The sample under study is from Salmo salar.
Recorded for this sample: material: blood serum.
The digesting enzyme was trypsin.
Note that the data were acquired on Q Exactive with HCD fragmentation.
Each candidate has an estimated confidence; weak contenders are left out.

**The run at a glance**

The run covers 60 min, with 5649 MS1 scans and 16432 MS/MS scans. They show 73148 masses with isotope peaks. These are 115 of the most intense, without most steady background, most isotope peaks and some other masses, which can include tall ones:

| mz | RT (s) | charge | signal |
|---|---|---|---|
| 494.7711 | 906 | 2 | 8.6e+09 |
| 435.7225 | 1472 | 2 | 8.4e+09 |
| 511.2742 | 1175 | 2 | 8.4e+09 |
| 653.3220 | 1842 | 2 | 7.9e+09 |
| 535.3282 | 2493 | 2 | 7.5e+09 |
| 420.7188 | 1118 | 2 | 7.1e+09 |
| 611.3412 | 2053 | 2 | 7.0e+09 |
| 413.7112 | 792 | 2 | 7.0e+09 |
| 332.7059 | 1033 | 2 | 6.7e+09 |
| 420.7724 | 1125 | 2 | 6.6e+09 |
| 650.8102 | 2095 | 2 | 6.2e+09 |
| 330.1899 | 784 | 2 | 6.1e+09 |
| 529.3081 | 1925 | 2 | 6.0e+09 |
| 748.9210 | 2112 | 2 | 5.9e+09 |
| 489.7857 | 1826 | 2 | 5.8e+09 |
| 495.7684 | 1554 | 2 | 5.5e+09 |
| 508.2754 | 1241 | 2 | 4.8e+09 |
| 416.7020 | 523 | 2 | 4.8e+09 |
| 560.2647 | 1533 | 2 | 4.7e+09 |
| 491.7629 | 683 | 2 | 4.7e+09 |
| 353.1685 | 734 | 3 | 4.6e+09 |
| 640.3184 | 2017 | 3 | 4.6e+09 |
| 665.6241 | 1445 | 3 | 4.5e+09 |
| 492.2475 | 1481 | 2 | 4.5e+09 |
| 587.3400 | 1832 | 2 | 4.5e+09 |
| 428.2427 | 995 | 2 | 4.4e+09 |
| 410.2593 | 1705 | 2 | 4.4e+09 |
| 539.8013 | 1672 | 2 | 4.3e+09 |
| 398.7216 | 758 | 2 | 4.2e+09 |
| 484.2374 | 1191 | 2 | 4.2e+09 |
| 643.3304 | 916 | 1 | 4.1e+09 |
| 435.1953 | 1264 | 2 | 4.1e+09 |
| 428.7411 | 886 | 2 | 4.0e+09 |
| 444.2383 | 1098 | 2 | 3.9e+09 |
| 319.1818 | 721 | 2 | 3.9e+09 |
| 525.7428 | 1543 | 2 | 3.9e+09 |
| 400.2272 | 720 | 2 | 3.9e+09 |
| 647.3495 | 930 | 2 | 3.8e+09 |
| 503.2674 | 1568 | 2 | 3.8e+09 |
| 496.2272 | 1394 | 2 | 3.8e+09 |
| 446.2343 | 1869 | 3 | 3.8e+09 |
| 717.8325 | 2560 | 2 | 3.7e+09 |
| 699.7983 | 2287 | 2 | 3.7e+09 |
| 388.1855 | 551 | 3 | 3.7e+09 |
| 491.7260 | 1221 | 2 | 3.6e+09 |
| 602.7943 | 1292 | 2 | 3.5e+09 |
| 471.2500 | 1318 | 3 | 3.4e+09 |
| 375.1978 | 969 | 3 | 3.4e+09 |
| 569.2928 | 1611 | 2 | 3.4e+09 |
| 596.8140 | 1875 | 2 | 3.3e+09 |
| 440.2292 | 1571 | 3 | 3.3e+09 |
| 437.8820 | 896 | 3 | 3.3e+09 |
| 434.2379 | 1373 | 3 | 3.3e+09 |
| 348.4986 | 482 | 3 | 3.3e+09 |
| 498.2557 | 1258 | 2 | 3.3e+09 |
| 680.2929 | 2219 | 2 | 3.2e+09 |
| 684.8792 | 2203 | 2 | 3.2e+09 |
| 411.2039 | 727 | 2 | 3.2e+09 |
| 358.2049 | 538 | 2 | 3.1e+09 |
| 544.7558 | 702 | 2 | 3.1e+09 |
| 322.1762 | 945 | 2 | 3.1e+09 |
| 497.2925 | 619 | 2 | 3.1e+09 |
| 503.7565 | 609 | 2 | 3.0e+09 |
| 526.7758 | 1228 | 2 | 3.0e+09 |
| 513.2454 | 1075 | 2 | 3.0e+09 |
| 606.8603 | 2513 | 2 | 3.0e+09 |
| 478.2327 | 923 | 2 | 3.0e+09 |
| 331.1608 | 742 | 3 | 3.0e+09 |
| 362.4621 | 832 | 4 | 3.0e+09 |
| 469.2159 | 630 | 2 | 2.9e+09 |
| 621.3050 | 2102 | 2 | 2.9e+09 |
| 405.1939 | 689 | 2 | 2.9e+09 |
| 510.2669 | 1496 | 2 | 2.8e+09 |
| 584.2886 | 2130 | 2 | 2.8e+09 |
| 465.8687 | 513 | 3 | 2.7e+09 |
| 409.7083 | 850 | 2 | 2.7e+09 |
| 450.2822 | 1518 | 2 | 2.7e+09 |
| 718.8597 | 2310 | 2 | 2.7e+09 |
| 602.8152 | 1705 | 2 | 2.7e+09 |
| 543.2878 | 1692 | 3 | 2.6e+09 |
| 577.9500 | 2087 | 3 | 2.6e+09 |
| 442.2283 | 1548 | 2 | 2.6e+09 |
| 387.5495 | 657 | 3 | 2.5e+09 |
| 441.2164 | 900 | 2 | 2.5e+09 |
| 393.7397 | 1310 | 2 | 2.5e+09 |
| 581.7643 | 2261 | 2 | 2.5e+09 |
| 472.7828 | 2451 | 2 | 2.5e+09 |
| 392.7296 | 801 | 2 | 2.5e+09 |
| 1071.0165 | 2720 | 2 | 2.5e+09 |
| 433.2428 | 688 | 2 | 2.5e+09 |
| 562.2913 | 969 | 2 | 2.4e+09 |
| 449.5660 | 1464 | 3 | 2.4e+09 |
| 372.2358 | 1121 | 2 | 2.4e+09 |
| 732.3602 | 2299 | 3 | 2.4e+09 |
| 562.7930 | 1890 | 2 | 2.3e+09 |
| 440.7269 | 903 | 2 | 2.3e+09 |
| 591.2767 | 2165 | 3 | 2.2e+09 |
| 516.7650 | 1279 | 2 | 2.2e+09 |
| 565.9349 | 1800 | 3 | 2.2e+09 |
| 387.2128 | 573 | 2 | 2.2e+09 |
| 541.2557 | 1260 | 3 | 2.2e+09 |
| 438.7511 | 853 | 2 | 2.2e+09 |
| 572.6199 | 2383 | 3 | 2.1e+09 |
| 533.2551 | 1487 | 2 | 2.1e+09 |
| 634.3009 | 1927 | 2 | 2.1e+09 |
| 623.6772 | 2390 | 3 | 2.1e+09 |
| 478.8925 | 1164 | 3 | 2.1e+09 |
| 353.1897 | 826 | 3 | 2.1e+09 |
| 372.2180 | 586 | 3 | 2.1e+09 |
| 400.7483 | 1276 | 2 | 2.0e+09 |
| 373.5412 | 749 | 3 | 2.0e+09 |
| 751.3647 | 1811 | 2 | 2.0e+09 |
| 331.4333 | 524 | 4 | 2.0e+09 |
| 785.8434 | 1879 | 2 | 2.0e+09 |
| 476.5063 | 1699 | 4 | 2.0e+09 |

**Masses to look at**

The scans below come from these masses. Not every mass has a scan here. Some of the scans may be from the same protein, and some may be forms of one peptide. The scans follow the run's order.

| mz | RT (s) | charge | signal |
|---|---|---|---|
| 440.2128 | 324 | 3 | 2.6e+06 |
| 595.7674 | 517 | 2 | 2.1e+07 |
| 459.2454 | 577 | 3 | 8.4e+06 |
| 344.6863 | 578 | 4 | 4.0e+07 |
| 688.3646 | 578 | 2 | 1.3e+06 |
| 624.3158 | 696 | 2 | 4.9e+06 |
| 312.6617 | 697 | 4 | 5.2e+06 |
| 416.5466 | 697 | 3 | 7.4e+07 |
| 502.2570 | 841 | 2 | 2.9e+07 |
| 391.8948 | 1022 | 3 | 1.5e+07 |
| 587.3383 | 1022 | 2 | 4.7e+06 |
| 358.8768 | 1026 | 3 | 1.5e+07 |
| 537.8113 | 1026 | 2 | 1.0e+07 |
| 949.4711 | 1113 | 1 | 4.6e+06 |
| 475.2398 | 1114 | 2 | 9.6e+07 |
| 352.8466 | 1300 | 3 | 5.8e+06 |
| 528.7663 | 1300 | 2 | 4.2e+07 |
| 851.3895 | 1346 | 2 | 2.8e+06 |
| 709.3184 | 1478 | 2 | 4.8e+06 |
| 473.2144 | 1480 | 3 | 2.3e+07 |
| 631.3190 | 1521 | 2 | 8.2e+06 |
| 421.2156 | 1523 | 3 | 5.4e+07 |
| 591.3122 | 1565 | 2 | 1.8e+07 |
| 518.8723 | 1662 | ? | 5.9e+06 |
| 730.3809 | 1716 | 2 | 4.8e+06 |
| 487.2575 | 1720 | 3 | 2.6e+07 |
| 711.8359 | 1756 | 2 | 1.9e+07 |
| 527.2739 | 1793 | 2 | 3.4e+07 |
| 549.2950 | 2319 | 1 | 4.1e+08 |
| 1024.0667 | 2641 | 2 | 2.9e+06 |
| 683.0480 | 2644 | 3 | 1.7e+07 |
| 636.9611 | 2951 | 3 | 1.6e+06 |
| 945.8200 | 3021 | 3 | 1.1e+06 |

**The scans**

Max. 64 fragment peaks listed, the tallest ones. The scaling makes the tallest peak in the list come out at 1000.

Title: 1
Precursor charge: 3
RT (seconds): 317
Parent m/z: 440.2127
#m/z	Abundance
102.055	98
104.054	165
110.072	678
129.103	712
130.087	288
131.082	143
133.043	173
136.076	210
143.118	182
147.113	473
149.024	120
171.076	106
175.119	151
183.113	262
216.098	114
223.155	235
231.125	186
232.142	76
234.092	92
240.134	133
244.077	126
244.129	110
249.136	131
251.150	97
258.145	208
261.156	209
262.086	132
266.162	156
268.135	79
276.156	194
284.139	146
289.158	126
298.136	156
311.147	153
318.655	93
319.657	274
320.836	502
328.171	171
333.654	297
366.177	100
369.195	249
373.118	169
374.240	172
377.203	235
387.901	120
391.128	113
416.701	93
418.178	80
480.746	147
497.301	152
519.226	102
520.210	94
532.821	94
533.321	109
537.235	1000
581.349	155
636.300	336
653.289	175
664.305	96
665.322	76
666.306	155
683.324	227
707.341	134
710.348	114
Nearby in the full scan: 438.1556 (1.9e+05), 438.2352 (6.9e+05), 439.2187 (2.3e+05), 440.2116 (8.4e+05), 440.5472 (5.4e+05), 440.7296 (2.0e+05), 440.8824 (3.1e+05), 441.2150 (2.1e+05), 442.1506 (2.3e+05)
Call: KHMTNAVC[Carbamidomethyl]TEK (almost certain, 99%)
From: Apolipoprotein B-100 (apoba, A0A1S3SQ44)
Ion assignments: immonium E (102.06); immonium M (104.05); immonium H (110.07); y1-H2O+ (129.10); y1-NH3+ (130.09); immonium C(cam) (133.04); y1+ (147.11); internal TN (216.10); internal C[Carbamidomethyl]T-CO (234.09); internal C[Carbamidomethyl]T-H2O (244.08); b2-NH3+ (249.14); y2-H2O+ (258.15); internal C[Carbamidomethyl]T (262.09); b2+ (266.16); y2+ (276.16); b5-NH3++ (298.14); y5++ (318.66); b6-NH3++ (333.65); internal C[Carbamidomethyl]TE-H2O (373.12); y3+ (377.20); internal C[Carbamidomethyl]TE (391.13); internal MTNA (418.18); y4-H2O+ (519.23); y4-NH3+ (520.21); y4+ (537.24); y5+ (636.30); b6-H2O+ (665.32); b6-NH3+ (666.31); b6+ (683.32); y6+ (707.34)

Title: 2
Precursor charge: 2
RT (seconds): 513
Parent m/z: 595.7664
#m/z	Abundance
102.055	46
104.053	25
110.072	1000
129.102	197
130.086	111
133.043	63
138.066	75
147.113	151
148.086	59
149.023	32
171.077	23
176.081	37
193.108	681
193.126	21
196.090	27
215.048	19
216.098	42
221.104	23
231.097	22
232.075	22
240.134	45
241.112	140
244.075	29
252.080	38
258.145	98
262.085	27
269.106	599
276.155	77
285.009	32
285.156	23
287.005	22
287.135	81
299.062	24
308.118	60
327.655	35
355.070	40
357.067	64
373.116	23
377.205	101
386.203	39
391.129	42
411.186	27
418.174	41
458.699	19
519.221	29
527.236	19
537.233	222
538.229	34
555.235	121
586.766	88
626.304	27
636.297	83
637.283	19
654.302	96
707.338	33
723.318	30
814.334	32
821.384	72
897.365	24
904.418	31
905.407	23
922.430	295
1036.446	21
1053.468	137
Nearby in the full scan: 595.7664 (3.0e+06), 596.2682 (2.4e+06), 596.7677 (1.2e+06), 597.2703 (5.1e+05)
Against scan 1, this peptide measures about 128.10 Da lighter. Recurring here: that scan's y1+, y2+, y3+, y4+, y5+ and y6+. Shifted by that mass: that scan's b6+ to 555.24 (b5+ here).
Call: HMTNAVC[Carbamidomethyl]TEK (almost certain, 99%)
From: Apolipoprotein B-100 (apoba, A0A1S3SQ44)
Ion assignments: immonium E (102.06); immonium M (104.05); immonium H (110.07); y1-H2O+ (129.10); y1-NH3+ (130.09); immonium C(cam) (133.04); y1+ (147.11); internal TN (216.10); internal TE (231.10); a2+ (241.11); internal C[Carbamidomethyl]T-H2O (244.08); y2-H2O+ (258.15); internal C[Carbamidomethyl]T (262.09); b2+ (269.11); y2+ (276.16); internal NAV (285.16); internal TNA (287.14); b6++ (327.66); internal C[Carbamidomethyl]TE-H2O (373.12); y3+ (377.21); internal TNAV (386.20); internal C[Carbamidomethyl]TE (391.13); internal MTNA (418.17); y4-H2O+ (519.22); y9++ (527.24); y4+ (537.23); b5+ (555.24); precursor-H2O++ (586.77); a6+ (626.30); y5+ (636.30); b6+ (654.30); y6+ (707.34); b7+ (814.33); y7+ (821.38); b8-H2O+ (897.37); y8-H2O+ (904.42); y8-NH3+ (905.41); y8+ (922.43); y9-NH3+ (1036.45); y9+ (1053.47)

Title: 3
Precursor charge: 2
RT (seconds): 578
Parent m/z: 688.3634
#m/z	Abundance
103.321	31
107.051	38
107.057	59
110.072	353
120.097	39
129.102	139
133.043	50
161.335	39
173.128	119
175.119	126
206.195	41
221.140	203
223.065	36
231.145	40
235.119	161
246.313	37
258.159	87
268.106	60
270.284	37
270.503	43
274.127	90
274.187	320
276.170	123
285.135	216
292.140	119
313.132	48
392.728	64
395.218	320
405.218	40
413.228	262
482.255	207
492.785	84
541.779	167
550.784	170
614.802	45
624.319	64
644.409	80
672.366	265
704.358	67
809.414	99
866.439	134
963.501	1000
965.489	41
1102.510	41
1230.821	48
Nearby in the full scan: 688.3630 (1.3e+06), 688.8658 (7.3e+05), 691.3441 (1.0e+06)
Call: KFHPGHPTAEVR (almost certain, 99%)
From: Apolipoprotein B-100 (apoba, A0A1S3SQ44)
Ion assignments: immonium H (110.07); y1+ (175.12); internal HP (235.12); b2-H2O+ (258.16); y2+ (274.19); b2+ (276.17); internal FH (285.14); internal HPG (292.14); b3-H2O+ (395.22); y7++ (405.22); b3+ (413.23); y9++ (482.26); y10-H2O++ (541.78); y10++ (550.78); y11++ (624.32); y6+ (672.37); b6+ (704.36); y7+ (809.41); y8+ (866.44); y9+ (963.50)

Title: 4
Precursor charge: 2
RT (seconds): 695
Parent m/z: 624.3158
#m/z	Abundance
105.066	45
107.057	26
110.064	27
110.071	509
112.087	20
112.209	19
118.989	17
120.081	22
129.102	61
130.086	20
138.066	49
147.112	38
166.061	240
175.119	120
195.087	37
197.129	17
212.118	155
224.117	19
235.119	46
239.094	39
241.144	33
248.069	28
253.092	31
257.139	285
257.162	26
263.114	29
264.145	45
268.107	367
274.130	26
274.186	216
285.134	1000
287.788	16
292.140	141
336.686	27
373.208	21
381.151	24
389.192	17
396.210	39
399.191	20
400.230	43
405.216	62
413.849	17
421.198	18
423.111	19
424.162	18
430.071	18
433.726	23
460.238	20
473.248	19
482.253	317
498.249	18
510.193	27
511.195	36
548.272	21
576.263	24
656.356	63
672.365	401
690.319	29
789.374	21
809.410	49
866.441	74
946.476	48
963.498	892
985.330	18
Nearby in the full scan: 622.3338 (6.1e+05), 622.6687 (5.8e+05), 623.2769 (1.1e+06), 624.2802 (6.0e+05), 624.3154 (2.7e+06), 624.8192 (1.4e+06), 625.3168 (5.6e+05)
Compared with scan 3, the neutral mass is about 128.10 Da lighter. The peaks in common include scan 3's y1+, y2+, y6+, y7++, y8+, y9+ and y9++. Shifted by that mass: that scan's b3+ to 285.13 (b2+ here), b6+ to 576.26 (b5+ here).
Call: FHPGHPTAEVR (almost certain, 99%)
From: Apolipoprotein B-100 (apoba, A0A1S3SQ44)
Ion assignments: immonium H (110.07); immonium R-NH3 (112.09); immonium F (120.08); y1+ (175.12); internal GH (195.09); internal HP (235.12); a2+ (257.14); y2-NH3+ (257.16); y2+ (274.19); b2+ (285.13); internal HPG (292.14); y6++ (336.69); internal PGHP (389.19); y7-H2O++ (396.21); y7++ (405.22); b4-H2O+ (421.20); y8++ (433.73); y9-H2O++ (473.25); y9++ (482.25); a5+ (548.27); b5+ (576.26); y6+ (672.37); y8+ (866.44); y9-NH3+ (946.48); y9+ (963.50)

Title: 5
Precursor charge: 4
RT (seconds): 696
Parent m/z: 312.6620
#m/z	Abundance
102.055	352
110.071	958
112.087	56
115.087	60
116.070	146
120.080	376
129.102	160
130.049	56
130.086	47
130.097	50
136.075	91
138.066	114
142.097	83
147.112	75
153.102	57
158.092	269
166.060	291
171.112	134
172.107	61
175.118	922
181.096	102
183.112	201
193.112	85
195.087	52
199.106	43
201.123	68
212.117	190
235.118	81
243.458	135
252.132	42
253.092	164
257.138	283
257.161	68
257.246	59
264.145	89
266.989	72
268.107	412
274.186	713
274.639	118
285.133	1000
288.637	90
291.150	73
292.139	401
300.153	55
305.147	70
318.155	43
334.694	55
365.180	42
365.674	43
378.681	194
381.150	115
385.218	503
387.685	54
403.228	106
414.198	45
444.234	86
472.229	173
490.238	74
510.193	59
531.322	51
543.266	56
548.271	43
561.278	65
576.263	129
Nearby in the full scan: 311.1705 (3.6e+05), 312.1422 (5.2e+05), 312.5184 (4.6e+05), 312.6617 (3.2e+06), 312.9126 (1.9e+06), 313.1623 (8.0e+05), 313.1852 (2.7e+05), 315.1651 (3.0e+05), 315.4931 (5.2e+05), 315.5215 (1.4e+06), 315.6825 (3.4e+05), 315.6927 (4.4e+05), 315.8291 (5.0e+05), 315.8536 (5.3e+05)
The same neutral mass as scan 4, at another charge and at about the same time. The peaks in common include scan 4's b2+, b5+, y1+ and y2+.
Call: FHPGHPTAEVR (almost certain, 99%)
From: Apolipoprotein B-100 (apoba, A0A1S3SQ44)
Ion assignments: immonium E (102.06); immonium H (110.07); immonium R-NH3 (112.09); immonium F (120.08); y1-NH3+ (158.09); internal PT-CO (171.11); y1+ (175.12); internal PT-H2O (181.10); y3-H2O++ (193.11); internal GH (195.09); internal PT (199.11); internal HP (235.12); a2+ (257.14); y2-NH3+ (257.16); y2+ (274.19); b2+ (285.13); b5++ (288.64); internal HPG (292.14); internal AEV (300.15); b7-H2O++ (378.68); y3-H2O+ (385.22); b7++ (387.69); y3+ (403.23); b8-H2O++ (414.20); internal PGHPT (490.24); a5+ (548.27); internal PGHPTA (561.28); b5+ (576.26)

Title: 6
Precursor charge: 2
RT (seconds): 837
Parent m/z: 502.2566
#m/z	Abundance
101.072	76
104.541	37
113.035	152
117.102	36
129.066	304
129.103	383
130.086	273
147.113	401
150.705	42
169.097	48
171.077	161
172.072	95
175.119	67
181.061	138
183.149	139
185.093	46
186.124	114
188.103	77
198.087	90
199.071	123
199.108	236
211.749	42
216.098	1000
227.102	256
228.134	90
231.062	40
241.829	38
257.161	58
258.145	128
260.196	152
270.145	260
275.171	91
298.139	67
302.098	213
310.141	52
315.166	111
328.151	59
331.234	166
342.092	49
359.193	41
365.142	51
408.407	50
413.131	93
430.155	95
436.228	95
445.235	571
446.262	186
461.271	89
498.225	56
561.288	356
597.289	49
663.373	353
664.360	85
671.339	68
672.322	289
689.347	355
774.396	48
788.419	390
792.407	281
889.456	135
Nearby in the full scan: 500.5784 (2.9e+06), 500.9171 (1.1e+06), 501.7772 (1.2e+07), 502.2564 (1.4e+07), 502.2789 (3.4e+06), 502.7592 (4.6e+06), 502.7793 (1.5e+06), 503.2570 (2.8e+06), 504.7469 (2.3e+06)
Call: TNVQDDALK (almost certain, 99%)
From: Apolipoprotein B-100 (apoba, A0A1S3SQ44)
Ion assignments: immonium Q (101.07); y1-H2O+ (129.10); y1-NH3+ (130.09); y1+ (147.11); a2+ (188.10); b2-H2O+ (198.09); b2-NH3+ (199.07); b2+ (216.10); internal VQ (228.13); internal DD (231.06); y2+ (260.20); b3-NH3+ (298.14); internal DDA (302.10); b3+ (315.17); y3+ (331.23); internal QDDA (430.16); y4+ (446.26); y5+ (561.29); y6-H2O+ (671.34); y6-NH3+ (672.32); y6+ (689.35); y7+ (788.42)

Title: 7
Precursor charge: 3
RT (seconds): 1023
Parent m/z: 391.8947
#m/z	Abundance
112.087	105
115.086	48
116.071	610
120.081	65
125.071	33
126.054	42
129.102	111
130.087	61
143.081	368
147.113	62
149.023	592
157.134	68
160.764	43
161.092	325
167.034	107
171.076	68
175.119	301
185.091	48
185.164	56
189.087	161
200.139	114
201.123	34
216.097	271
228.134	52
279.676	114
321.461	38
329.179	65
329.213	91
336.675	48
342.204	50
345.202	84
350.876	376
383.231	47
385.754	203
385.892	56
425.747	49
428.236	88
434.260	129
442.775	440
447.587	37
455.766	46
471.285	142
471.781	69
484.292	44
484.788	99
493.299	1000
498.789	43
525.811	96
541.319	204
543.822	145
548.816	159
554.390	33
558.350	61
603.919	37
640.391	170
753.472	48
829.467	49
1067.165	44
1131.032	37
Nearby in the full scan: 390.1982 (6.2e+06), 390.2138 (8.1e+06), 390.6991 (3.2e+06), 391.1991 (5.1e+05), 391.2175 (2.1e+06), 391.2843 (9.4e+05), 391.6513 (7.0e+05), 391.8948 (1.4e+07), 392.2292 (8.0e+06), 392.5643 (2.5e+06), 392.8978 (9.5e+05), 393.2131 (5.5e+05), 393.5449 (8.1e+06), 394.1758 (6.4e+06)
Call: STTNLVLNRR (almost certain, 99%)
From: Apolipoprotein B-100 (apoba, A0A1S3SQ44)
Ion assignments: immonium R-NH3 (112.09); a2+ (161.09); b2-H2O+ (171.08); y1+ (175.12); b2+ (189.09); internal NL-CO (200.14); internal TN (216.10); internal NL (228.13); y4++ (279.68); internal TNL (329.18); y5++ (329.21); y6++ (385.75); precursor-H2O+++ (385.89); y3-NH3+ (428.24); y7-NH3++ (434.26); y7++ (442.78); y8-H2O++ (484.29); y8-NH3++ (484.79); y8++ (493.30); y4-NH3+ (541.32); y9++ (543.82); y4+ (558.35); y5-NH3+ (640.39); y6-NH3+ (753.47)

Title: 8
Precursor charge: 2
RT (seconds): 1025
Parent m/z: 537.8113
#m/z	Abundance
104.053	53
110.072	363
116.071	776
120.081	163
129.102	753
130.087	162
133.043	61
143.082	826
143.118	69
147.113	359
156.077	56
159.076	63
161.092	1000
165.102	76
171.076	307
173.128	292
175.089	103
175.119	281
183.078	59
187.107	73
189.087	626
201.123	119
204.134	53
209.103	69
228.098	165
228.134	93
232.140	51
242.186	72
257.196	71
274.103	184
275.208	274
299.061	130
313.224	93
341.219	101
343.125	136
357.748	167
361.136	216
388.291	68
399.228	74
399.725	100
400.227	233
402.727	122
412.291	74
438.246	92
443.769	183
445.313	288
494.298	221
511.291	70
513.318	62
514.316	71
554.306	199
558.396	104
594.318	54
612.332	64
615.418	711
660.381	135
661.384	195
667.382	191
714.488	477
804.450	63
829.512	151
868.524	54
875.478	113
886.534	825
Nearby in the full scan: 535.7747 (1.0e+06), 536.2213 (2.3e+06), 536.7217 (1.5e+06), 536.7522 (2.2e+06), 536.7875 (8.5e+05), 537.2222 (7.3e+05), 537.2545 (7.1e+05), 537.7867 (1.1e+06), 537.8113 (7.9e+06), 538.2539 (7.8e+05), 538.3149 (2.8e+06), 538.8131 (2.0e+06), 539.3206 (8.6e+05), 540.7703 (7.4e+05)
Call: STGDVGLGLKK (almost certain, 99%)
From: Apolipoprotein B-100 (apoba, A0A1S3SQ44)
Ion assignments: y1-H2O+ (129.10); y1-NH3+ (130.09); y1+ (147.11); internal TG (159.08); a2+ (161.09); b2-H2O+ (171.08); b2+ (189.09); b3-H2O+ (228.10); internal GLG (228.13); internal LK (242.19); y2-H2O+ (257.20); internal TGD (274.10); y2+ (275.21); internal GLGL (341.22); b4-H2O+ (343.13); y7++ (357.75); b4+ (361.14); y3+ (388.29); internal LGLK (412.29); y9++ (443.77); y4+ (445.31); y10++ (494.30); y5+ (558.40); y6+ (615.42); y7+ (714.49); y8+ (829.51); y9-H2O+ (868.52); y9+ (886.53)

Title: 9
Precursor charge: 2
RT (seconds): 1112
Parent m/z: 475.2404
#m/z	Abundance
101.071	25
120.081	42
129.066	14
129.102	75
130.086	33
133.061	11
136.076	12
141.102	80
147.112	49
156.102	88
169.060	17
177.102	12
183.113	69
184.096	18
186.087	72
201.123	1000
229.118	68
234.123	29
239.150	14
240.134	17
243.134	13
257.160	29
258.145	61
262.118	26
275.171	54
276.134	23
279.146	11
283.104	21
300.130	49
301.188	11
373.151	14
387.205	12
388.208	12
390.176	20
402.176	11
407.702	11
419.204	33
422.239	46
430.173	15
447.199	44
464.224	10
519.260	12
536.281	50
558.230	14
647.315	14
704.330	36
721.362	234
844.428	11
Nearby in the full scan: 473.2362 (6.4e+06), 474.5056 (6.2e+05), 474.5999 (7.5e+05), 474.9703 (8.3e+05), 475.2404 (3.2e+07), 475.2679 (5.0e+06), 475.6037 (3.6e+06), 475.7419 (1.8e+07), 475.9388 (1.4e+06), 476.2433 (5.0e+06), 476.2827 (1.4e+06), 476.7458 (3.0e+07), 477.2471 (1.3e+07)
Call: DIGQNFQK (almost certain, 99%)
From: Apolipoprotein B-100 (apoba, A0A1S3SQ44)
Ion assignments: immonium Q (101.07); immonium F (120.08); y1-H2O+ (129.10); y1-NH3+ (130.09); y1+ (147.11); internal GQ (186.09); a2+ (201.12); b2+ (229.12); internal NF-CO (234.12); y2-H2O+ (257.16); a3+ (258.15); internal NF (262.12); y2+ (275.17); internal FQ (276.13); internal GQN (300.13); internal QNF (390.18); y3+ (422.24); internal GQNF (447.20); y4-NH3+ (519.26); y4+ (536.28); y5-NH3+ (647.32); y6-NH3+ (704.33); y6+ (721.36)

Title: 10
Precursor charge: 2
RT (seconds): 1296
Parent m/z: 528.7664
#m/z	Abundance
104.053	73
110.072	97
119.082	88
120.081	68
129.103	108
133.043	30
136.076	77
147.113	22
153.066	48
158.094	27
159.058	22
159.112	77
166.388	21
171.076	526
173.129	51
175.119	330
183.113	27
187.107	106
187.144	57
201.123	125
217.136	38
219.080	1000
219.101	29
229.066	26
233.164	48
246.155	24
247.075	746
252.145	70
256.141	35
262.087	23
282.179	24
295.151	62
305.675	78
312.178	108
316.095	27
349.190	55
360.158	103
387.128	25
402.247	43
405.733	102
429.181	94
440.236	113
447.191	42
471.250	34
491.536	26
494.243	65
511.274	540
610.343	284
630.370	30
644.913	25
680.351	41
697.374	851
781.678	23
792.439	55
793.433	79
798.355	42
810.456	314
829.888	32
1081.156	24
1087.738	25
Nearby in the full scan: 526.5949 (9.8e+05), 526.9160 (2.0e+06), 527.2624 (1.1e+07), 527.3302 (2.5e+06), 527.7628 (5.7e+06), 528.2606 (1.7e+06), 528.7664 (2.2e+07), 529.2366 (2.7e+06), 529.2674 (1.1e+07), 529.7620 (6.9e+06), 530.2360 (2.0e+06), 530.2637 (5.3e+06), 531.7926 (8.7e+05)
Call: DMLSVAQHR (almost certain, 99%)
From: Apolipoprotein B-100 (apoba, A0A1S3SQ44)
Ion assignments: immonium M (104.05); immonium H (110.07); y1-NH3+ (158.09); internal SV-CO (159.11); internal LS-CO (173.13); y1+ (175.12); internal LS-H2O (183.11); internal SV (187.11); internal LS (201.12); a2+ (219.08); b2-H2O+ (229.07); b2+ (247.08); y4++ (256.14); y2-NH3+ (295.15); y5++ (305.68); y2+ (312.18); y6++ (349.19); b3+ (360.16); y7++ (405.73); b4-H2O+ (429.18); y3+ (440.24); b4+ (447.19); y8++ (471.25); y4-NH3+ (494.24); y4+ (511.27); y5+ (610.34); y6-NH3+ (680.35); y6+ (697.37); y7-NH3+ (793.43); y7+ (810.46)

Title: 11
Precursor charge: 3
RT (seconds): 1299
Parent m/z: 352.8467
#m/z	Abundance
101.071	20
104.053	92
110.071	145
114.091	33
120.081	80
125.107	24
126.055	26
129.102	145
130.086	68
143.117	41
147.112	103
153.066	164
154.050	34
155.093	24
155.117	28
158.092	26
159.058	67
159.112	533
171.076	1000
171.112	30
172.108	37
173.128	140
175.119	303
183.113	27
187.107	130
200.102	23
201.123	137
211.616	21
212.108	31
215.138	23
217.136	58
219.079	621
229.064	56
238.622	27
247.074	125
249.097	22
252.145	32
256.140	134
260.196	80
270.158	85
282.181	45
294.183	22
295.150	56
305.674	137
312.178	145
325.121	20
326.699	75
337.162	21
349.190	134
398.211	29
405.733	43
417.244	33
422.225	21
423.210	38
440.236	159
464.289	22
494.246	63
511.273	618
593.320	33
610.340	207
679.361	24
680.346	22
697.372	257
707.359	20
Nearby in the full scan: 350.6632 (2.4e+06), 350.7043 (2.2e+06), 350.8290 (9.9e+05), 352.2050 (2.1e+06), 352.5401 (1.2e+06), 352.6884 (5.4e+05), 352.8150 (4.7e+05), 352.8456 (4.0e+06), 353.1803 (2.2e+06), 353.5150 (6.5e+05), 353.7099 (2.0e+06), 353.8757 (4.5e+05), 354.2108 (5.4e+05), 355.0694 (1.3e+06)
The same neutral mass as scan 10, in a different charge state and at about the same time. The peaks in common include that scan's y3+, y4+, y4++, y5+, y5++, y6+, y6++ and y7++.
Call: DMLSVAQHR (almost certain, 99%)
From: Apolipoprotein B-100 (apoba, A0A1S3SQ44)
Ion assignments: immonium Q (101.07); immonium M (104.05); immonium H (110.07); internal VA-CO (143.12); y1-NH3+ (158.09); internal SV-CO (159.11); internal VA (171.11); internal AQ-CO (172.11); internal LS-CO (173.13); y1+ (175.12); internal LS-H2O (183.11); internal SV (187.11); internal AQ (200.10); internal LS (201.12); y3-NH3++ (212.11); a2+ (219.08); b2-H2O+ (229.06); b2+ (247.07); y4++ (256.14); y2-NH3+ (295.15); y5++ (305.67); y2+ (312.18); internal AQH (337.16); y6++ (349.19); y7++ (405.73); y3-H2O+ (422.23); y3-NH3+ (423.21); y3+ (440.24); y4-NH3+ (494.25); y4+ (511.27); y5-NH3+ (593.32); y5+ (610.34); y6-H2O+ (679.36); y6-NH3+ (680.35); y6+ (697.37)

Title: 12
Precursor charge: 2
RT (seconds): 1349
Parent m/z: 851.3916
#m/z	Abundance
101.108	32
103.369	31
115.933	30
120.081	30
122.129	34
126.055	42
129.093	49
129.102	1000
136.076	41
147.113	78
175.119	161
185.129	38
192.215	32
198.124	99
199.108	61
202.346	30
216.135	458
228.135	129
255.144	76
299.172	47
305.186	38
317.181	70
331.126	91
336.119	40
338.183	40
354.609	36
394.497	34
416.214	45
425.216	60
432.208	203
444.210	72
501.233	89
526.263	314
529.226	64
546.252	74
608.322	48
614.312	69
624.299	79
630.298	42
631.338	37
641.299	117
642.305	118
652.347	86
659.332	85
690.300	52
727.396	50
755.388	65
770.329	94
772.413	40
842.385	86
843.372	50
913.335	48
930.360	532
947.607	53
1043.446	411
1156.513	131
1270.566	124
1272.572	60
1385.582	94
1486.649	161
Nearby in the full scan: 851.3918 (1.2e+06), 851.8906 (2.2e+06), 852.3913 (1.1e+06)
Call: SKTDNLIC[Carbamidomethyl]EDTSYR (almost certain, 99%)
From: Apolipoprotein B-100 (apoba, A0A1S3SQ44)
Ion assignments: immonium K (101.11); immonium Y (136.08); y1+ (175.12); b2-H2O+ (198.12); b2-NH3+ (199.11); b2+ (216.14); internal NL (228.14); b3-H2O+ (299.17); b3+ (317.18); internal TDN (331.13); y2+ (338.18); y3+ (425.22); b4+ (432.21); internal TDNL (444.21); y4+ (526.26); b5-NH3+ (529.23); b5+ (546.25); a6+ (631.34); y5+ (641.30); b6-NH3+ (642.31); b6+ (659.33); b7-NH3+ (755.39); y6+ (770.33); b7+ (772.41); precursor-H2O++ (842.39); y7-NH3+ (913.34); y7+ (930.36); y8+ (1043.45); y9+ (1156.51); y10+ (1270.57); y11+ (1385.58); y12+ (1486.65)

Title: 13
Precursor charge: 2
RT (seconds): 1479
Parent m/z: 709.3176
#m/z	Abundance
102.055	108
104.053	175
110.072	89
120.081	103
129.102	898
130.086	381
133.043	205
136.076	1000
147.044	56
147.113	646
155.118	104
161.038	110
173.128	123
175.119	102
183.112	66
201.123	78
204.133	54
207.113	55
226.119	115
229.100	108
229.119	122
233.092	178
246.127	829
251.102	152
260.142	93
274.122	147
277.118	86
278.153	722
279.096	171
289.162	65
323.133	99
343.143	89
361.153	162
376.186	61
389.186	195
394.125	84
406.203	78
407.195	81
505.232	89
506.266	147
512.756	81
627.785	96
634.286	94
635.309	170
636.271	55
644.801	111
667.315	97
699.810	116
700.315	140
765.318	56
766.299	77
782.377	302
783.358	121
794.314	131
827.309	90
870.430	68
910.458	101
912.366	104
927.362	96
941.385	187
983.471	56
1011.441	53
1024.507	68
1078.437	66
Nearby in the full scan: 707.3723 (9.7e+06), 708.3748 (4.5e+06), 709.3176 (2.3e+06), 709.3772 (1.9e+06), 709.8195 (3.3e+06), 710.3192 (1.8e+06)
Call: YDDNKFEVEMK (almost certain, 99%)
From: Apolipoprotein B-100 (apoba, A0A1S3SQ44)
Ion assignments: immonium E (102.06); immonium M (104.05); immonium F (120.08); y1-H2O+ (129.10); y1-NH3+ (130.09); immonium Y (136.08); y1+ (147.11); internal EV-CO (201.12); internal EV (229.12); a2+ (251.10); y2-H2O+ (260.14); internal FE (277.12); y2+ (278.15); b2+ (279.10); internal FEV (376.19); y3-H2O+ (389.19); b3+ (394.13); y3+ (407.20); internal FEVE (505.23); y4+ (506.27); y8++ (512.76); y10++ (627.79); y5+ (635.31); b5+ (636.27); precursor-H2O++ (700.32); b6-H2O+ (765.32); b6-NH3+ (766.30); y6+ (782.38); y7+ (910.46); b7+ (912.37); b8+ (1011.44); y8+ (1024.51)

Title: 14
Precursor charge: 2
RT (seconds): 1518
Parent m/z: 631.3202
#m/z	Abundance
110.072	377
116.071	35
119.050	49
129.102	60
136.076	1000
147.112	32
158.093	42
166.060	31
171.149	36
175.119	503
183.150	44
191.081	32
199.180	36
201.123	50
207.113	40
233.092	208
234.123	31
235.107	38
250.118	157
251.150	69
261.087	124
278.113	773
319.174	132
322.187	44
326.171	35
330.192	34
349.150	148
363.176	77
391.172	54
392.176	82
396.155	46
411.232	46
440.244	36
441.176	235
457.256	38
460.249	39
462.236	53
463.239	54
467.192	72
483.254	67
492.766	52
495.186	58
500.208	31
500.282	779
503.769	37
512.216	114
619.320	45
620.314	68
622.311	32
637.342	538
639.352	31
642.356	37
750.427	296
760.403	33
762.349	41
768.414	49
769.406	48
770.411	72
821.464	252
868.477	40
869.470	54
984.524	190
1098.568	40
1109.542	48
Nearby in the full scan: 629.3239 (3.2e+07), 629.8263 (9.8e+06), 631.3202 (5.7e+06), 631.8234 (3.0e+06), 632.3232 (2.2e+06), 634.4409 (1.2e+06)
Call: YNYAIHPLDR (almost certain, 99%)
From: Apolipoprotein B-100 (apoba, A0A1S3SQ44)
Ion assignments: immonium H (110.07); immonium Y (136.08); y1-NH3+ (158.09); y1+ (175.12); internal YA-CO (207.11); internal YA (235.11); a2+ (250.12); internal IH (251.15); b2-NH3+ (261.09); b2+ (278.11); y5++ (319.17); internal AIH (322.19); internal PLD (326.17); internal NYA (349.15); y7++ (411.23); b3+ (441.18); internal NYAI (462.24); y4-NH3+ (483.25); y8++ (492.77); b4-NH3+ (495.19); y4+ (500.28); b4+ (512.22); y5-NH3+ (620.31); precursor-H2O++ (622.31); y5+ (637.34); y6+ (750.43); y7+ (821.46); y8+ (984.52); y9+ (1098.57)

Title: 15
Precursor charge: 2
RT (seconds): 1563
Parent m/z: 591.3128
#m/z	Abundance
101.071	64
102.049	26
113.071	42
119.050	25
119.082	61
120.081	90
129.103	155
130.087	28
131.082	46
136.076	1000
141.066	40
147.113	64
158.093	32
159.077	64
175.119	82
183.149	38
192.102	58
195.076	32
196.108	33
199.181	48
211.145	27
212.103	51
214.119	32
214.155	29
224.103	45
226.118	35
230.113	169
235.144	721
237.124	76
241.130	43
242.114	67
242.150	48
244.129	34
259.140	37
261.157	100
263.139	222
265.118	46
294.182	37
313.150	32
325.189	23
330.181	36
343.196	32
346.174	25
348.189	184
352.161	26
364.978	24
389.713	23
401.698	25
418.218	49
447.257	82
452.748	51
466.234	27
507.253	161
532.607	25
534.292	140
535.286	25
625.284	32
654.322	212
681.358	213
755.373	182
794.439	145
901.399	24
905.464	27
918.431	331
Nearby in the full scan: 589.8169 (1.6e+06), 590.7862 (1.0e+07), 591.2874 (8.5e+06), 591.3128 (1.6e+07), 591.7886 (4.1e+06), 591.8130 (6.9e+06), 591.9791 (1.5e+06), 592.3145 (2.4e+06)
Call: GTTQLFSVSNK (almost certain, 99%)
From: Apolipoprotein B-100 (apoba, A0A1S3SQ44)
Ion assignments: immonium Q (101.07); immonium F (120.08); y1-H2O+ (129.10); y1-NH3+ (130.09); a2+ (131.08); b2-H2O+ (141.07); y1+ (147.11); b2+ (159.08); b3-H2O+ (242.11); y2-NH3+ (244.13); y2+ (261.16); internal TQL-H2O (325.19); y3-H2O+ (330.18); internal TQL (343.20); y3+ (348.19); y4+ (447.26); y8-H2O++ (452.75); y5+ (534.29); y6+ (681.36); y7+ (794.44)

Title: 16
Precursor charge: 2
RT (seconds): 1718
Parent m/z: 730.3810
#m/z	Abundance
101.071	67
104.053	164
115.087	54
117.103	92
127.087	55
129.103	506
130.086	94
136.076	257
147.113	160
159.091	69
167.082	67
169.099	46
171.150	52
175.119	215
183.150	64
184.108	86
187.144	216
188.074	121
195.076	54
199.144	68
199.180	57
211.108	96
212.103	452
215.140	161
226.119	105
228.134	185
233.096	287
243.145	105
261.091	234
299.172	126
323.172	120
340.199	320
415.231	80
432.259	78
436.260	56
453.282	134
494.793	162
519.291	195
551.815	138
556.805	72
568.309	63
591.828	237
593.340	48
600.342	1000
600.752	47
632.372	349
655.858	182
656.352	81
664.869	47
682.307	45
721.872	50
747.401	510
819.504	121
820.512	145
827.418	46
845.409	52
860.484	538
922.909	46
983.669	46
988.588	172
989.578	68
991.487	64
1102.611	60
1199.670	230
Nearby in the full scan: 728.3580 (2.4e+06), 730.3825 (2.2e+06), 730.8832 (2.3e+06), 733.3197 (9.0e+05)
Call: MEPNKLDLSGSLR (almost certain, 99%)
From: Apolipoprotein B-100 (apoba, A0A1S3SQ44)
Ion assignments: immonium M (104.05); y1+ (175.12); internal PN-CO (184.11); internal PN (212.10); a2+ (233.10); internal NK (243.15); b2+ (261.09); internal PNK (340.20); y4-NH3+ (415.23); y4+ (432.26); internal PNKL (453.28); y9++ (494.79); y5+ (519.29); y10++ (551.82); internal PNKLD (568.31); y11-NH3++ (591.83); y11++ (600.34); y6+ (632.37); y12-H2O++ (655.86); y12-NH3++ (656.35); y12++ (664.87); precursor-NH3++ (721.87); y7+ (747.40); y8+ (860.48); y9+ (988.59); y10+ (1102.61); y11+ (1199.67)

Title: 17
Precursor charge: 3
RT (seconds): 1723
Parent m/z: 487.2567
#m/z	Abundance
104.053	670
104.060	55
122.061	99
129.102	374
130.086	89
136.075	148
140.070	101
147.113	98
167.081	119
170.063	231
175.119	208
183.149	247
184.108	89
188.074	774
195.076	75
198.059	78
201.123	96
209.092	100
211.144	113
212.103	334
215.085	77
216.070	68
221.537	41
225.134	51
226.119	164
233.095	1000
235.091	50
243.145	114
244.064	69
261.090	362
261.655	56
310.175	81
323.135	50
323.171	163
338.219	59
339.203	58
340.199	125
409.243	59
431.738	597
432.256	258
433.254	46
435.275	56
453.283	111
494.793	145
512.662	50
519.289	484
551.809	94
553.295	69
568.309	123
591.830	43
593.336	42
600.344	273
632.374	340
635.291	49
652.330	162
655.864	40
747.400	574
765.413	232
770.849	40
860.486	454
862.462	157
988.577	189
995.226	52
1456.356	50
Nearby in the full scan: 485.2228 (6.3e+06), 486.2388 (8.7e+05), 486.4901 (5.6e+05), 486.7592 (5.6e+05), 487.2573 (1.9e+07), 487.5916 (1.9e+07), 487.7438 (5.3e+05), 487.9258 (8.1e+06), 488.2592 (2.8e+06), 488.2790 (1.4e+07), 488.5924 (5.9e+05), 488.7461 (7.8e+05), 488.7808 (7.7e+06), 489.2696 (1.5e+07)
The same neutral mass as scan 16, in a different charge state and at about the same time. The peaks in common include that scan's y5+, y6+, y7+, y8+, y9+, y9++, y10++ and y11++.
Call: MEPNKLDLSGSLR (almost certain, 99%)
From: Apolipoprotein B-100 (apoba, A0A1S3SQ44)
Ion assignments: immonium M (104.05); y1+ (175.12); internal PN-CO (184.11); internal LS (201.12); internal PN (212.10); a2+ (233.10); internal NK (243.15); b2+ (261.09); internal PNK (340.20); y4+ (432.26); internal PNKL (453.28); y9++ (494.79); y5+ (519.29); y10++ (551.81); internal PNKLD (568.31); y11-NH3++ (591.83); y11++ (600.34); y6+ (632.37); y12-H2O++ (655.86); y7+ (747.40); y8+ (860.49); y9+ (988.58)

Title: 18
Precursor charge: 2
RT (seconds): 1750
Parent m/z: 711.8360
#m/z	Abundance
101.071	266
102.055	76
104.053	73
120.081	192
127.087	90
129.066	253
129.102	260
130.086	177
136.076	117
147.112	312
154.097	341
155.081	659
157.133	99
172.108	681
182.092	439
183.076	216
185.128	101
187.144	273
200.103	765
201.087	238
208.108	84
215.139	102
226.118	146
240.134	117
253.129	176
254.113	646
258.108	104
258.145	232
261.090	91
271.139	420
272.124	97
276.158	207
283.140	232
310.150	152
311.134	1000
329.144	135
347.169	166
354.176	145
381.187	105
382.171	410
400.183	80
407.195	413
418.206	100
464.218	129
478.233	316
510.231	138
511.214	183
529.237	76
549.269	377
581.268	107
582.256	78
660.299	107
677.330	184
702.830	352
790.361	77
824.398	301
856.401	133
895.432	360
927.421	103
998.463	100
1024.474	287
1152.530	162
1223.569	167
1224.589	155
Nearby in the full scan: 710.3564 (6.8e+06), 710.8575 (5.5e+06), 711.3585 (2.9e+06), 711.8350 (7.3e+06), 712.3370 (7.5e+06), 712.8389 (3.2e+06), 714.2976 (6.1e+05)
Call: QAAGAEAFQAAMEK (almost certain, 99%)
From: Apolipoprotein B-100 (apoba, A0A1S3SQ44)
Ion assignments: a1+ (101.07); immonium E (102.06); immonium M (104.05); immonium F (120.08); internal AG (129.07); y1-H2O+ (129.10); y1-NH3+ (130.09); y1+ (147.11); a2+ (172.11); b2-H2O+ (182.09); b2-NH3+ (183.08); b2+ (200.10); internal AE (201.09); b3-H2O+ (253.13); b3-NH3+ (254.11); internal GAE (258.11); y2-H2O+ (258.15); internal ME (261.09); b3+ (271.14); internal AEA (272.12); y2+ (276.16); b4-H2O+ (310.15); b4-NH3+ (311.13); internal AGAE (329.14); internal AFQ (347.17); b5-H2O+ (381.19); b5-NH3+ (382.17); y3+ (407.20); internal AFQA (418.21); y4+ (478.23); b6-H2O+ (510.23); b6-NH3+ (511.21); y5+ (549.27); b7-H2O+ (581.27); b7-NH3+ (582.26); y6-NH3+ (660.30); y6+ (677.33); precursor-H2O++ (702.83); y7+ (824.40); b9-H2O+ (856.40); y8+ (895.43); b11-H2O+ (998.46); y9+ (1024.47); y11+ (1152.53); y12+ (1223.57)

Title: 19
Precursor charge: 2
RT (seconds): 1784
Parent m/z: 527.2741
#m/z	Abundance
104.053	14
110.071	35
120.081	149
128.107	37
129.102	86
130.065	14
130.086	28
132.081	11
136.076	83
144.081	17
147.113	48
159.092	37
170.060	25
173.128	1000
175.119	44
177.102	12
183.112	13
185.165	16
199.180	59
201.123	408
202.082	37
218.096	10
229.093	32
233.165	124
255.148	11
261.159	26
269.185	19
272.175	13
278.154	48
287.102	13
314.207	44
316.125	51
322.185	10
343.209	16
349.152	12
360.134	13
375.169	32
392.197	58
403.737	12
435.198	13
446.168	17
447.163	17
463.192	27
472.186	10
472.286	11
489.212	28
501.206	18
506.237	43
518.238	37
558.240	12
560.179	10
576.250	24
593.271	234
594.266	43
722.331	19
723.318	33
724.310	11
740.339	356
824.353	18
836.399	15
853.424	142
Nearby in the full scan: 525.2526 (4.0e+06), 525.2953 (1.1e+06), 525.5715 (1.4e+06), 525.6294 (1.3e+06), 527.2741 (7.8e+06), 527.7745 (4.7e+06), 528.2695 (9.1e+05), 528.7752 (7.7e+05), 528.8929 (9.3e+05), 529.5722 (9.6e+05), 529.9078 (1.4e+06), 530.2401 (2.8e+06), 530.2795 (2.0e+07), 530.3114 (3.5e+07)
Call: SLIFSNNMK (almost certain, 99%)
From: Apolipoprotein B-100 (apoba, A0A1S3SQ44)
Ion assignments: immonium M (104.05); immonium F (120.08); y1-H2O+ (129.10); y1-NH3+ (130.09); y1+ (147.11); a2+ (173.13); b2-H2O+ (183.11); b2+ (201.12); internal SN (202.08); internal NN (229.09); internal IF-CO (233.17); internal IF (261.16); y2+ (278.15); b3+ (314.21); internal SNN (316.13); internal FSN (349.15); internal NNM (360.13); y3-NH3+ (375.17); y3+ (392.20); internal SNNM (447.16); internal FSNN (463.19); y4-NH3+ (489.21); y4+ (506.24); y5+ (593.27); y6-H2O+ (722.33); y6-NH3+ (723.32); y6+ (740.34); y7-NH3+ (836.40); y7+ (853.42)

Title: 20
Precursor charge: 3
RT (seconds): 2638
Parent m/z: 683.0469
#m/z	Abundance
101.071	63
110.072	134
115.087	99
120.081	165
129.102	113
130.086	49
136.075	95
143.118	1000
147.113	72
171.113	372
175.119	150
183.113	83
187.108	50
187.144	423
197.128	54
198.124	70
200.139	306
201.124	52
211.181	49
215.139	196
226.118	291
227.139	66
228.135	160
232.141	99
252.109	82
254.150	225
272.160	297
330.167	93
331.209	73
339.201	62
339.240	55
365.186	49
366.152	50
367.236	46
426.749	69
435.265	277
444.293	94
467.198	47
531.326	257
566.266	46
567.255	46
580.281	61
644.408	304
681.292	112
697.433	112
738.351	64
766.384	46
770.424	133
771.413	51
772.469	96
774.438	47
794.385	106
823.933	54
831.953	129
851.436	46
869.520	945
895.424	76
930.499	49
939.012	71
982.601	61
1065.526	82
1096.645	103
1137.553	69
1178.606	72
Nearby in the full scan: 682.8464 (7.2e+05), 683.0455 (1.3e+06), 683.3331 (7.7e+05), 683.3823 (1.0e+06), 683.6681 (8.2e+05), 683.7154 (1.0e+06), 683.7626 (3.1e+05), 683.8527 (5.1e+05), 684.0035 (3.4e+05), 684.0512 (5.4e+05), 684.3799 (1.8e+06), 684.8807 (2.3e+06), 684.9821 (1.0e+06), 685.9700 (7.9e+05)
Call: GITLDVTNHNIPQLSLVGR (almost certain, 99%)
From: Apolipoprotein B-100 (apoba, A0A1S3SQ44)
Ion assignments: immonium Q (101.07); immonium H (110.07); a2+ (143.12); b2+ (171.11); y1+ (175.12); internal VT-H2O (183.11); internal IT-CO (187.14); internal IT-H2O (197.13); internal PQ-CO (198.12); internal NI-CO (200.14); internal VT (201.12); internal IT (215.14); internal PQ (226.12); internal NI (228.14); y2+ (232.14); internal NH (252.11); b3-H2O+ (254.15); b3+ (272.16); internal TLD (330.17); y3+ (331.21); internal IPQ (339.20); internal NHN (366.15); b4-H2O+ (367.24); y8-NH3++ (426.75); y8++ (435.27); y4+ (444.29); internal TNHN (467.20); y5+ (531.33); y6+ (644.41); y7+ (772.47); y14++ (774.44); y15++ (831.95); y8+ (869.52); y17-NH3++ (930.50); y17++ (939.01); y9+ (982.60); b10+ (1065.53); y10+ (1096.65); b11+ (1178.61)

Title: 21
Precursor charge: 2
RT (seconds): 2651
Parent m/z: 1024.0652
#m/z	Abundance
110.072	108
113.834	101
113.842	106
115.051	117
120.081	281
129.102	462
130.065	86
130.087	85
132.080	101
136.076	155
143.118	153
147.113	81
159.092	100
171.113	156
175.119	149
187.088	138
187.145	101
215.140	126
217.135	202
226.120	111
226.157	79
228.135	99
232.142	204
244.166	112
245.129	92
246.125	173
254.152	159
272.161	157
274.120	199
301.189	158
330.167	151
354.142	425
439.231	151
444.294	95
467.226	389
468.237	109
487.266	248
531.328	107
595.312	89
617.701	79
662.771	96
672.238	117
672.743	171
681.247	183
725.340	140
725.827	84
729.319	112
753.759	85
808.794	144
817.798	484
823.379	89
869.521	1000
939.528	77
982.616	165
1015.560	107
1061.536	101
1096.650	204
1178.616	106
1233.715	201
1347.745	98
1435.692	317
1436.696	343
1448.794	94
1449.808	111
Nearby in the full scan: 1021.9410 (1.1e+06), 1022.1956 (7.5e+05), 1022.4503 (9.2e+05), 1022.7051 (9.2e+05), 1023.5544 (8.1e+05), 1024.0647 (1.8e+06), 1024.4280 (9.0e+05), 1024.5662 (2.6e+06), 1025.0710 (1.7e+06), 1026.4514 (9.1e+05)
Same neutral mass as scan 20, at another charge and at about the same time. Shared peaks include scan 20's b11+, y1+, y2+, y4+, y5+, y8+, y9+ and y10+.
Call: GITLDVTNHNIPQLSLVGR (almost certain, 99%)
From: Apolipoprotein B-100 (apoba, A0A1S3SQ44)
Ion assignments: immonium H (110.07); a2+ (143.12); b2+ (171.11); y1+ (175.12); y2+ (232.14); a3+ (244.17); b3-H2O+ (254.15); b3+ (272.16); internal TLD (330.17); y4+ (444.29); y5+ (531.33); y8+ (869.52); y9+ (982.62); precursor-NH3++ (1015.56); y10+ (1096.65); b11+ (1178.62); y11+ (1233.72); y12+ (1347.75); y13+ (1448.79); y13+ isotope (1449.81)

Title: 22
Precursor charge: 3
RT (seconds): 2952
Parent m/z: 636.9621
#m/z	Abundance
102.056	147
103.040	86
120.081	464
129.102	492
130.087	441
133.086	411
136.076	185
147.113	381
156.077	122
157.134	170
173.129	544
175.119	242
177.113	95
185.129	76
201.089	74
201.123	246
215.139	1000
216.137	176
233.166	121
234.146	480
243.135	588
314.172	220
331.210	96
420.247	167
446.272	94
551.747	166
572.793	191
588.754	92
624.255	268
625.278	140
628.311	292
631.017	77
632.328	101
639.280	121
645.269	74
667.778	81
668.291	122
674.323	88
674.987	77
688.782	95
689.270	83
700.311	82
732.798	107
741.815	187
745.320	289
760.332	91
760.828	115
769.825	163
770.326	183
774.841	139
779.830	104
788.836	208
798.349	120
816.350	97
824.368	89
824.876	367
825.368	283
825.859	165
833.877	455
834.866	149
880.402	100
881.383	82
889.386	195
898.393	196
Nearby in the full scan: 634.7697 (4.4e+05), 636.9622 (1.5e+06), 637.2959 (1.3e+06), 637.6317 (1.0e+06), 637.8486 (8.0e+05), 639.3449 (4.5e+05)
Call: LEALFGEQGFFPDSVSK with a calcium ion in place of two protons (+37.947 Da); the site is not settled (highly likely, 90%)
From: Apolipoprotein B-100 (apoba, A0A1S3SQ44)
Ion assignments: immonium E (102.06); immonium F (120.08); y1-H2O+ (129.10); y1-NH3+ (130.09); y1+ (147.11); internal AL-CO (157.13); internal AL (185.13); internal EA (201.09); a2+ (215.14); y2-H2O+ (216.14); y2+ (234.15); b2+ (243.14); b3+ (314.17); y4+ (420.25); y6+ (632.33); y12++ (668.29); y13++ (741.82); y15-H2O++ (824.88); y15-NH3++ (825.37); y15++ (833.88); y16-H2O++ (889.39); y16++ (898.39)

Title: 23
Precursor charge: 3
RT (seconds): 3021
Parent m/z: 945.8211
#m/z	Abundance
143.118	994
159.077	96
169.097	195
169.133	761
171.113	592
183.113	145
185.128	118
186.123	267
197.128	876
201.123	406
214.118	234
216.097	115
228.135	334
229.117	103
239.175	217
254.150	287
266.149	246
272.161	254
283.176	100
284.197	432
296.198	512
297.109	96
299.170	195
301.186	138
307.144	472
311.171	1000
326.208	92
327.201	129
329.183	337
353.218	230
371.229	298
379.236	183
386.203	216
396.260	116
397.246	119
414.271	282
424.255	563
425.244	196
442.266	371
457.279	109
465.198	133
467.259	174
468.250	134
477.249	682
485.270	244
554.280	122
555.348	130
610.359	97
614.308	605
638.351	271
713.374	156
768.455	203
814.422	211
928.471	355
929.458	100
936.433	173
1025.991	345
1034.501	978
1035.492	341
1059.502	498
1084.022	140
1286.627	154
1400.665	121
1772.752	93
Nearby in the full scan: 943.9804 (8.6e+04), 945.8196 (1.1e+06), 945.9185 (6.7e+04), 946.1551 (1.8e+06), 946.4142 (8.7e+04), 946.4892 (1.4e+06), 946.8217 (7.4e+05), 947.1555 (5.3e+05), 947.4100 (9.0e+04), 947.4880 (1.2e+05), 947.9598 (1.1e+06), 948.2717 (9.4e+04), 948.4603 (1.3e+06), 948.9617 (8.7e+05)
Call: GIISALNVPVVEENNNIMNTVHGLC[Carbamidomethyl]K (almost certain, 99%)
From: Apolipoprotein B-100 (apoba, A0A1S3SQ44)
Ion assignments: a2+ (143.12); internal SA (159.08); internal VP-CO (169.13); b2+ (171.11); internal IS-H2O (183.11); internal AL (185.13); internal NV-CO (186.12); internal VP (197.13); internal IS (201.12); internal NV (214.12); internal NT (216.10); internal LN (228.14); internal VE (229.12); internal ISA-H2O (254.15); internal ISA (272.16); b3+ (284.20); internal VPV (296.20); internal ALN (299.17); y2+ (307.14); internal NVP (311.17); internal LNV (327.20); b4-H2O+ (353.22); b4+ (371.23); internal SALN (386.20); a5+ (414.27); b5-H2O+ (424.26); b5+ (442.27); y4+ (477.25); internal PVVEE (554.28); b6+ (555.35); y5+ (614.31); y6+ (713.37); b8+ (768.46); y7+ (814.42); y8+ (928.47); y16++ (936.43); y18-NH3++ (1025.99); y18++ (1034.50); y9+ (1059.50); y19++ (1084.02); y11+ (1286.63); y12+ (1400.67)

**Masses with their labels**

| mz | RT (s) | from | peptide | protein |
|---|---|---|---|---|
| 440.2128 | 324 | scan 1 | KHMTNAVC[Carbamidomethyl]TEK | apoba |
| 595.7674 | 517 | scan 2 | HMTNAVC[Carbamidomethyl]TEK | apoba |
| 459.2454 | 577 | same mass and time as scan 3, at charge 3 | KFHPGHPTAEVR | apoba |
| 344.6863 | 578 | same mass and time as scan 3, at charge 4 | KFHPGHPTAEVR | apoba |
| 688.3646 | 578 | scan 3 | KFHPGHPTAEVR | apoba |
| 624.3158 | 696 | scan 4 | FHPGHPTAEVR | apoba |
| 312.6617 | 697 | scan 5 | FHPGHPTAEVR | apoba |
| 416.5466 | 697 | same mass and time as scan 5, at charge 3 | FHPGHPTAEVR | apoba |
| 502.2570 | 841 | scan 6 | TNVQDDALK | apoba |
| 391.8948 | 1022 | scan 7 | STTNLVLNRR | apoba |
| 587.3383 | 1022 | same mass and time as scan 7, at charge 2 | STTNLVLNRR | apoba |
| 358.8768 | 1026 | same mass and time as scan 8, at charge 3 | STGDVGLGLKK | apoba |
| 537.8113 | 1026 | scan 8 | STGDVGLGLKK | apoba |
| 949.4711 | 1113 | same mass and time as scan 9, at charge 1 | DIGQNFQK | apoba |
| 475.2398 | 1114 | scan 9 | DIGQNFQK | apoba |
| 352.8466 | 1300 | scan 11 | DMLSVAQHR | apoba |
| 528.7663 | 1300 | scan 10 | DMLSVAQHR | apoba |
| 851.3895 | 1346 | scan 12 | SKTDNLIC[Carbamidomethyl]EDTSYR | apoba |
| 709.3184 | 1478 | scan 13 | YDDNKFEVEMK | apoba |
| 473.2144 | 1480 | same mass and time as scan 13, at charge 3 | YDDNKFEVEMK | apoba |
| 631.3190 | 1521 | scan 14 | YNYAIHPLDR | apoba |
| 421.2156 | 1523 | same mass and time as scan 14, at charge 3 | YNYAIHPLDR | apoba |
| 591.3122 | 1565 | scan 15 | GTTQLFSVSNK | apoba |
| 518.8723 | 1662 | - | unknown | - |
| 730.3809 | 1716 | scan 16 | MEPNKLDLSGSLR | apoba |
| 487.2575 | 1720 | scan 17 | MEPNKLDLSGSLR | apoba |
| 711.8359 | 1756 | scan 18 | QAAGAEAFQAAMEK | apoba |
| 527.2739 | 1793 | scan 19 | SLIFSNNMK | apoba |
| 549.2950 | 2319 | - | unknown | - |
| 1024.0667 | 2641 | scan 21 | GITLDVTNHNIPQLSLVGR | apoba |
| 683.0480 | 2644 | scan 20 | GITLDVTNHNIPQLSLVGR | apoba |
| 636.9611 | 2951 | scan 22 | LEALFGEQGFFPDSVSK and a calcium ion in place of two protons (+37.947 Da), position not fixed by the fragments | apoba |
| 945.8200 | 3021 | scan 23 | GIISALNVPVVEENNNIMNTVHGLC[Carbamidomethyl]K | apoba |

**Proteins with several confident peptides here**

- Scans 1, 2, 3, 4, 5, 6, 7, 8, 9, 10, 11, 12, 13, 14, 15, 16, 17, 18, 19, 20, 21, 22 and 23: 19 peptides of Apolipoprotein B-100 (apoba, A0A1S3SQ44). These scans cover residues 107-120, 151-176, 242-252, 416-424, 439-450, 486-496, 677-693, 733-740, 910-920, 1073-1091, 1150-1160, 1464-1473, 1509-1517, 1686-1704, 1729-1742 and 1777-1789 of its 4369 residues.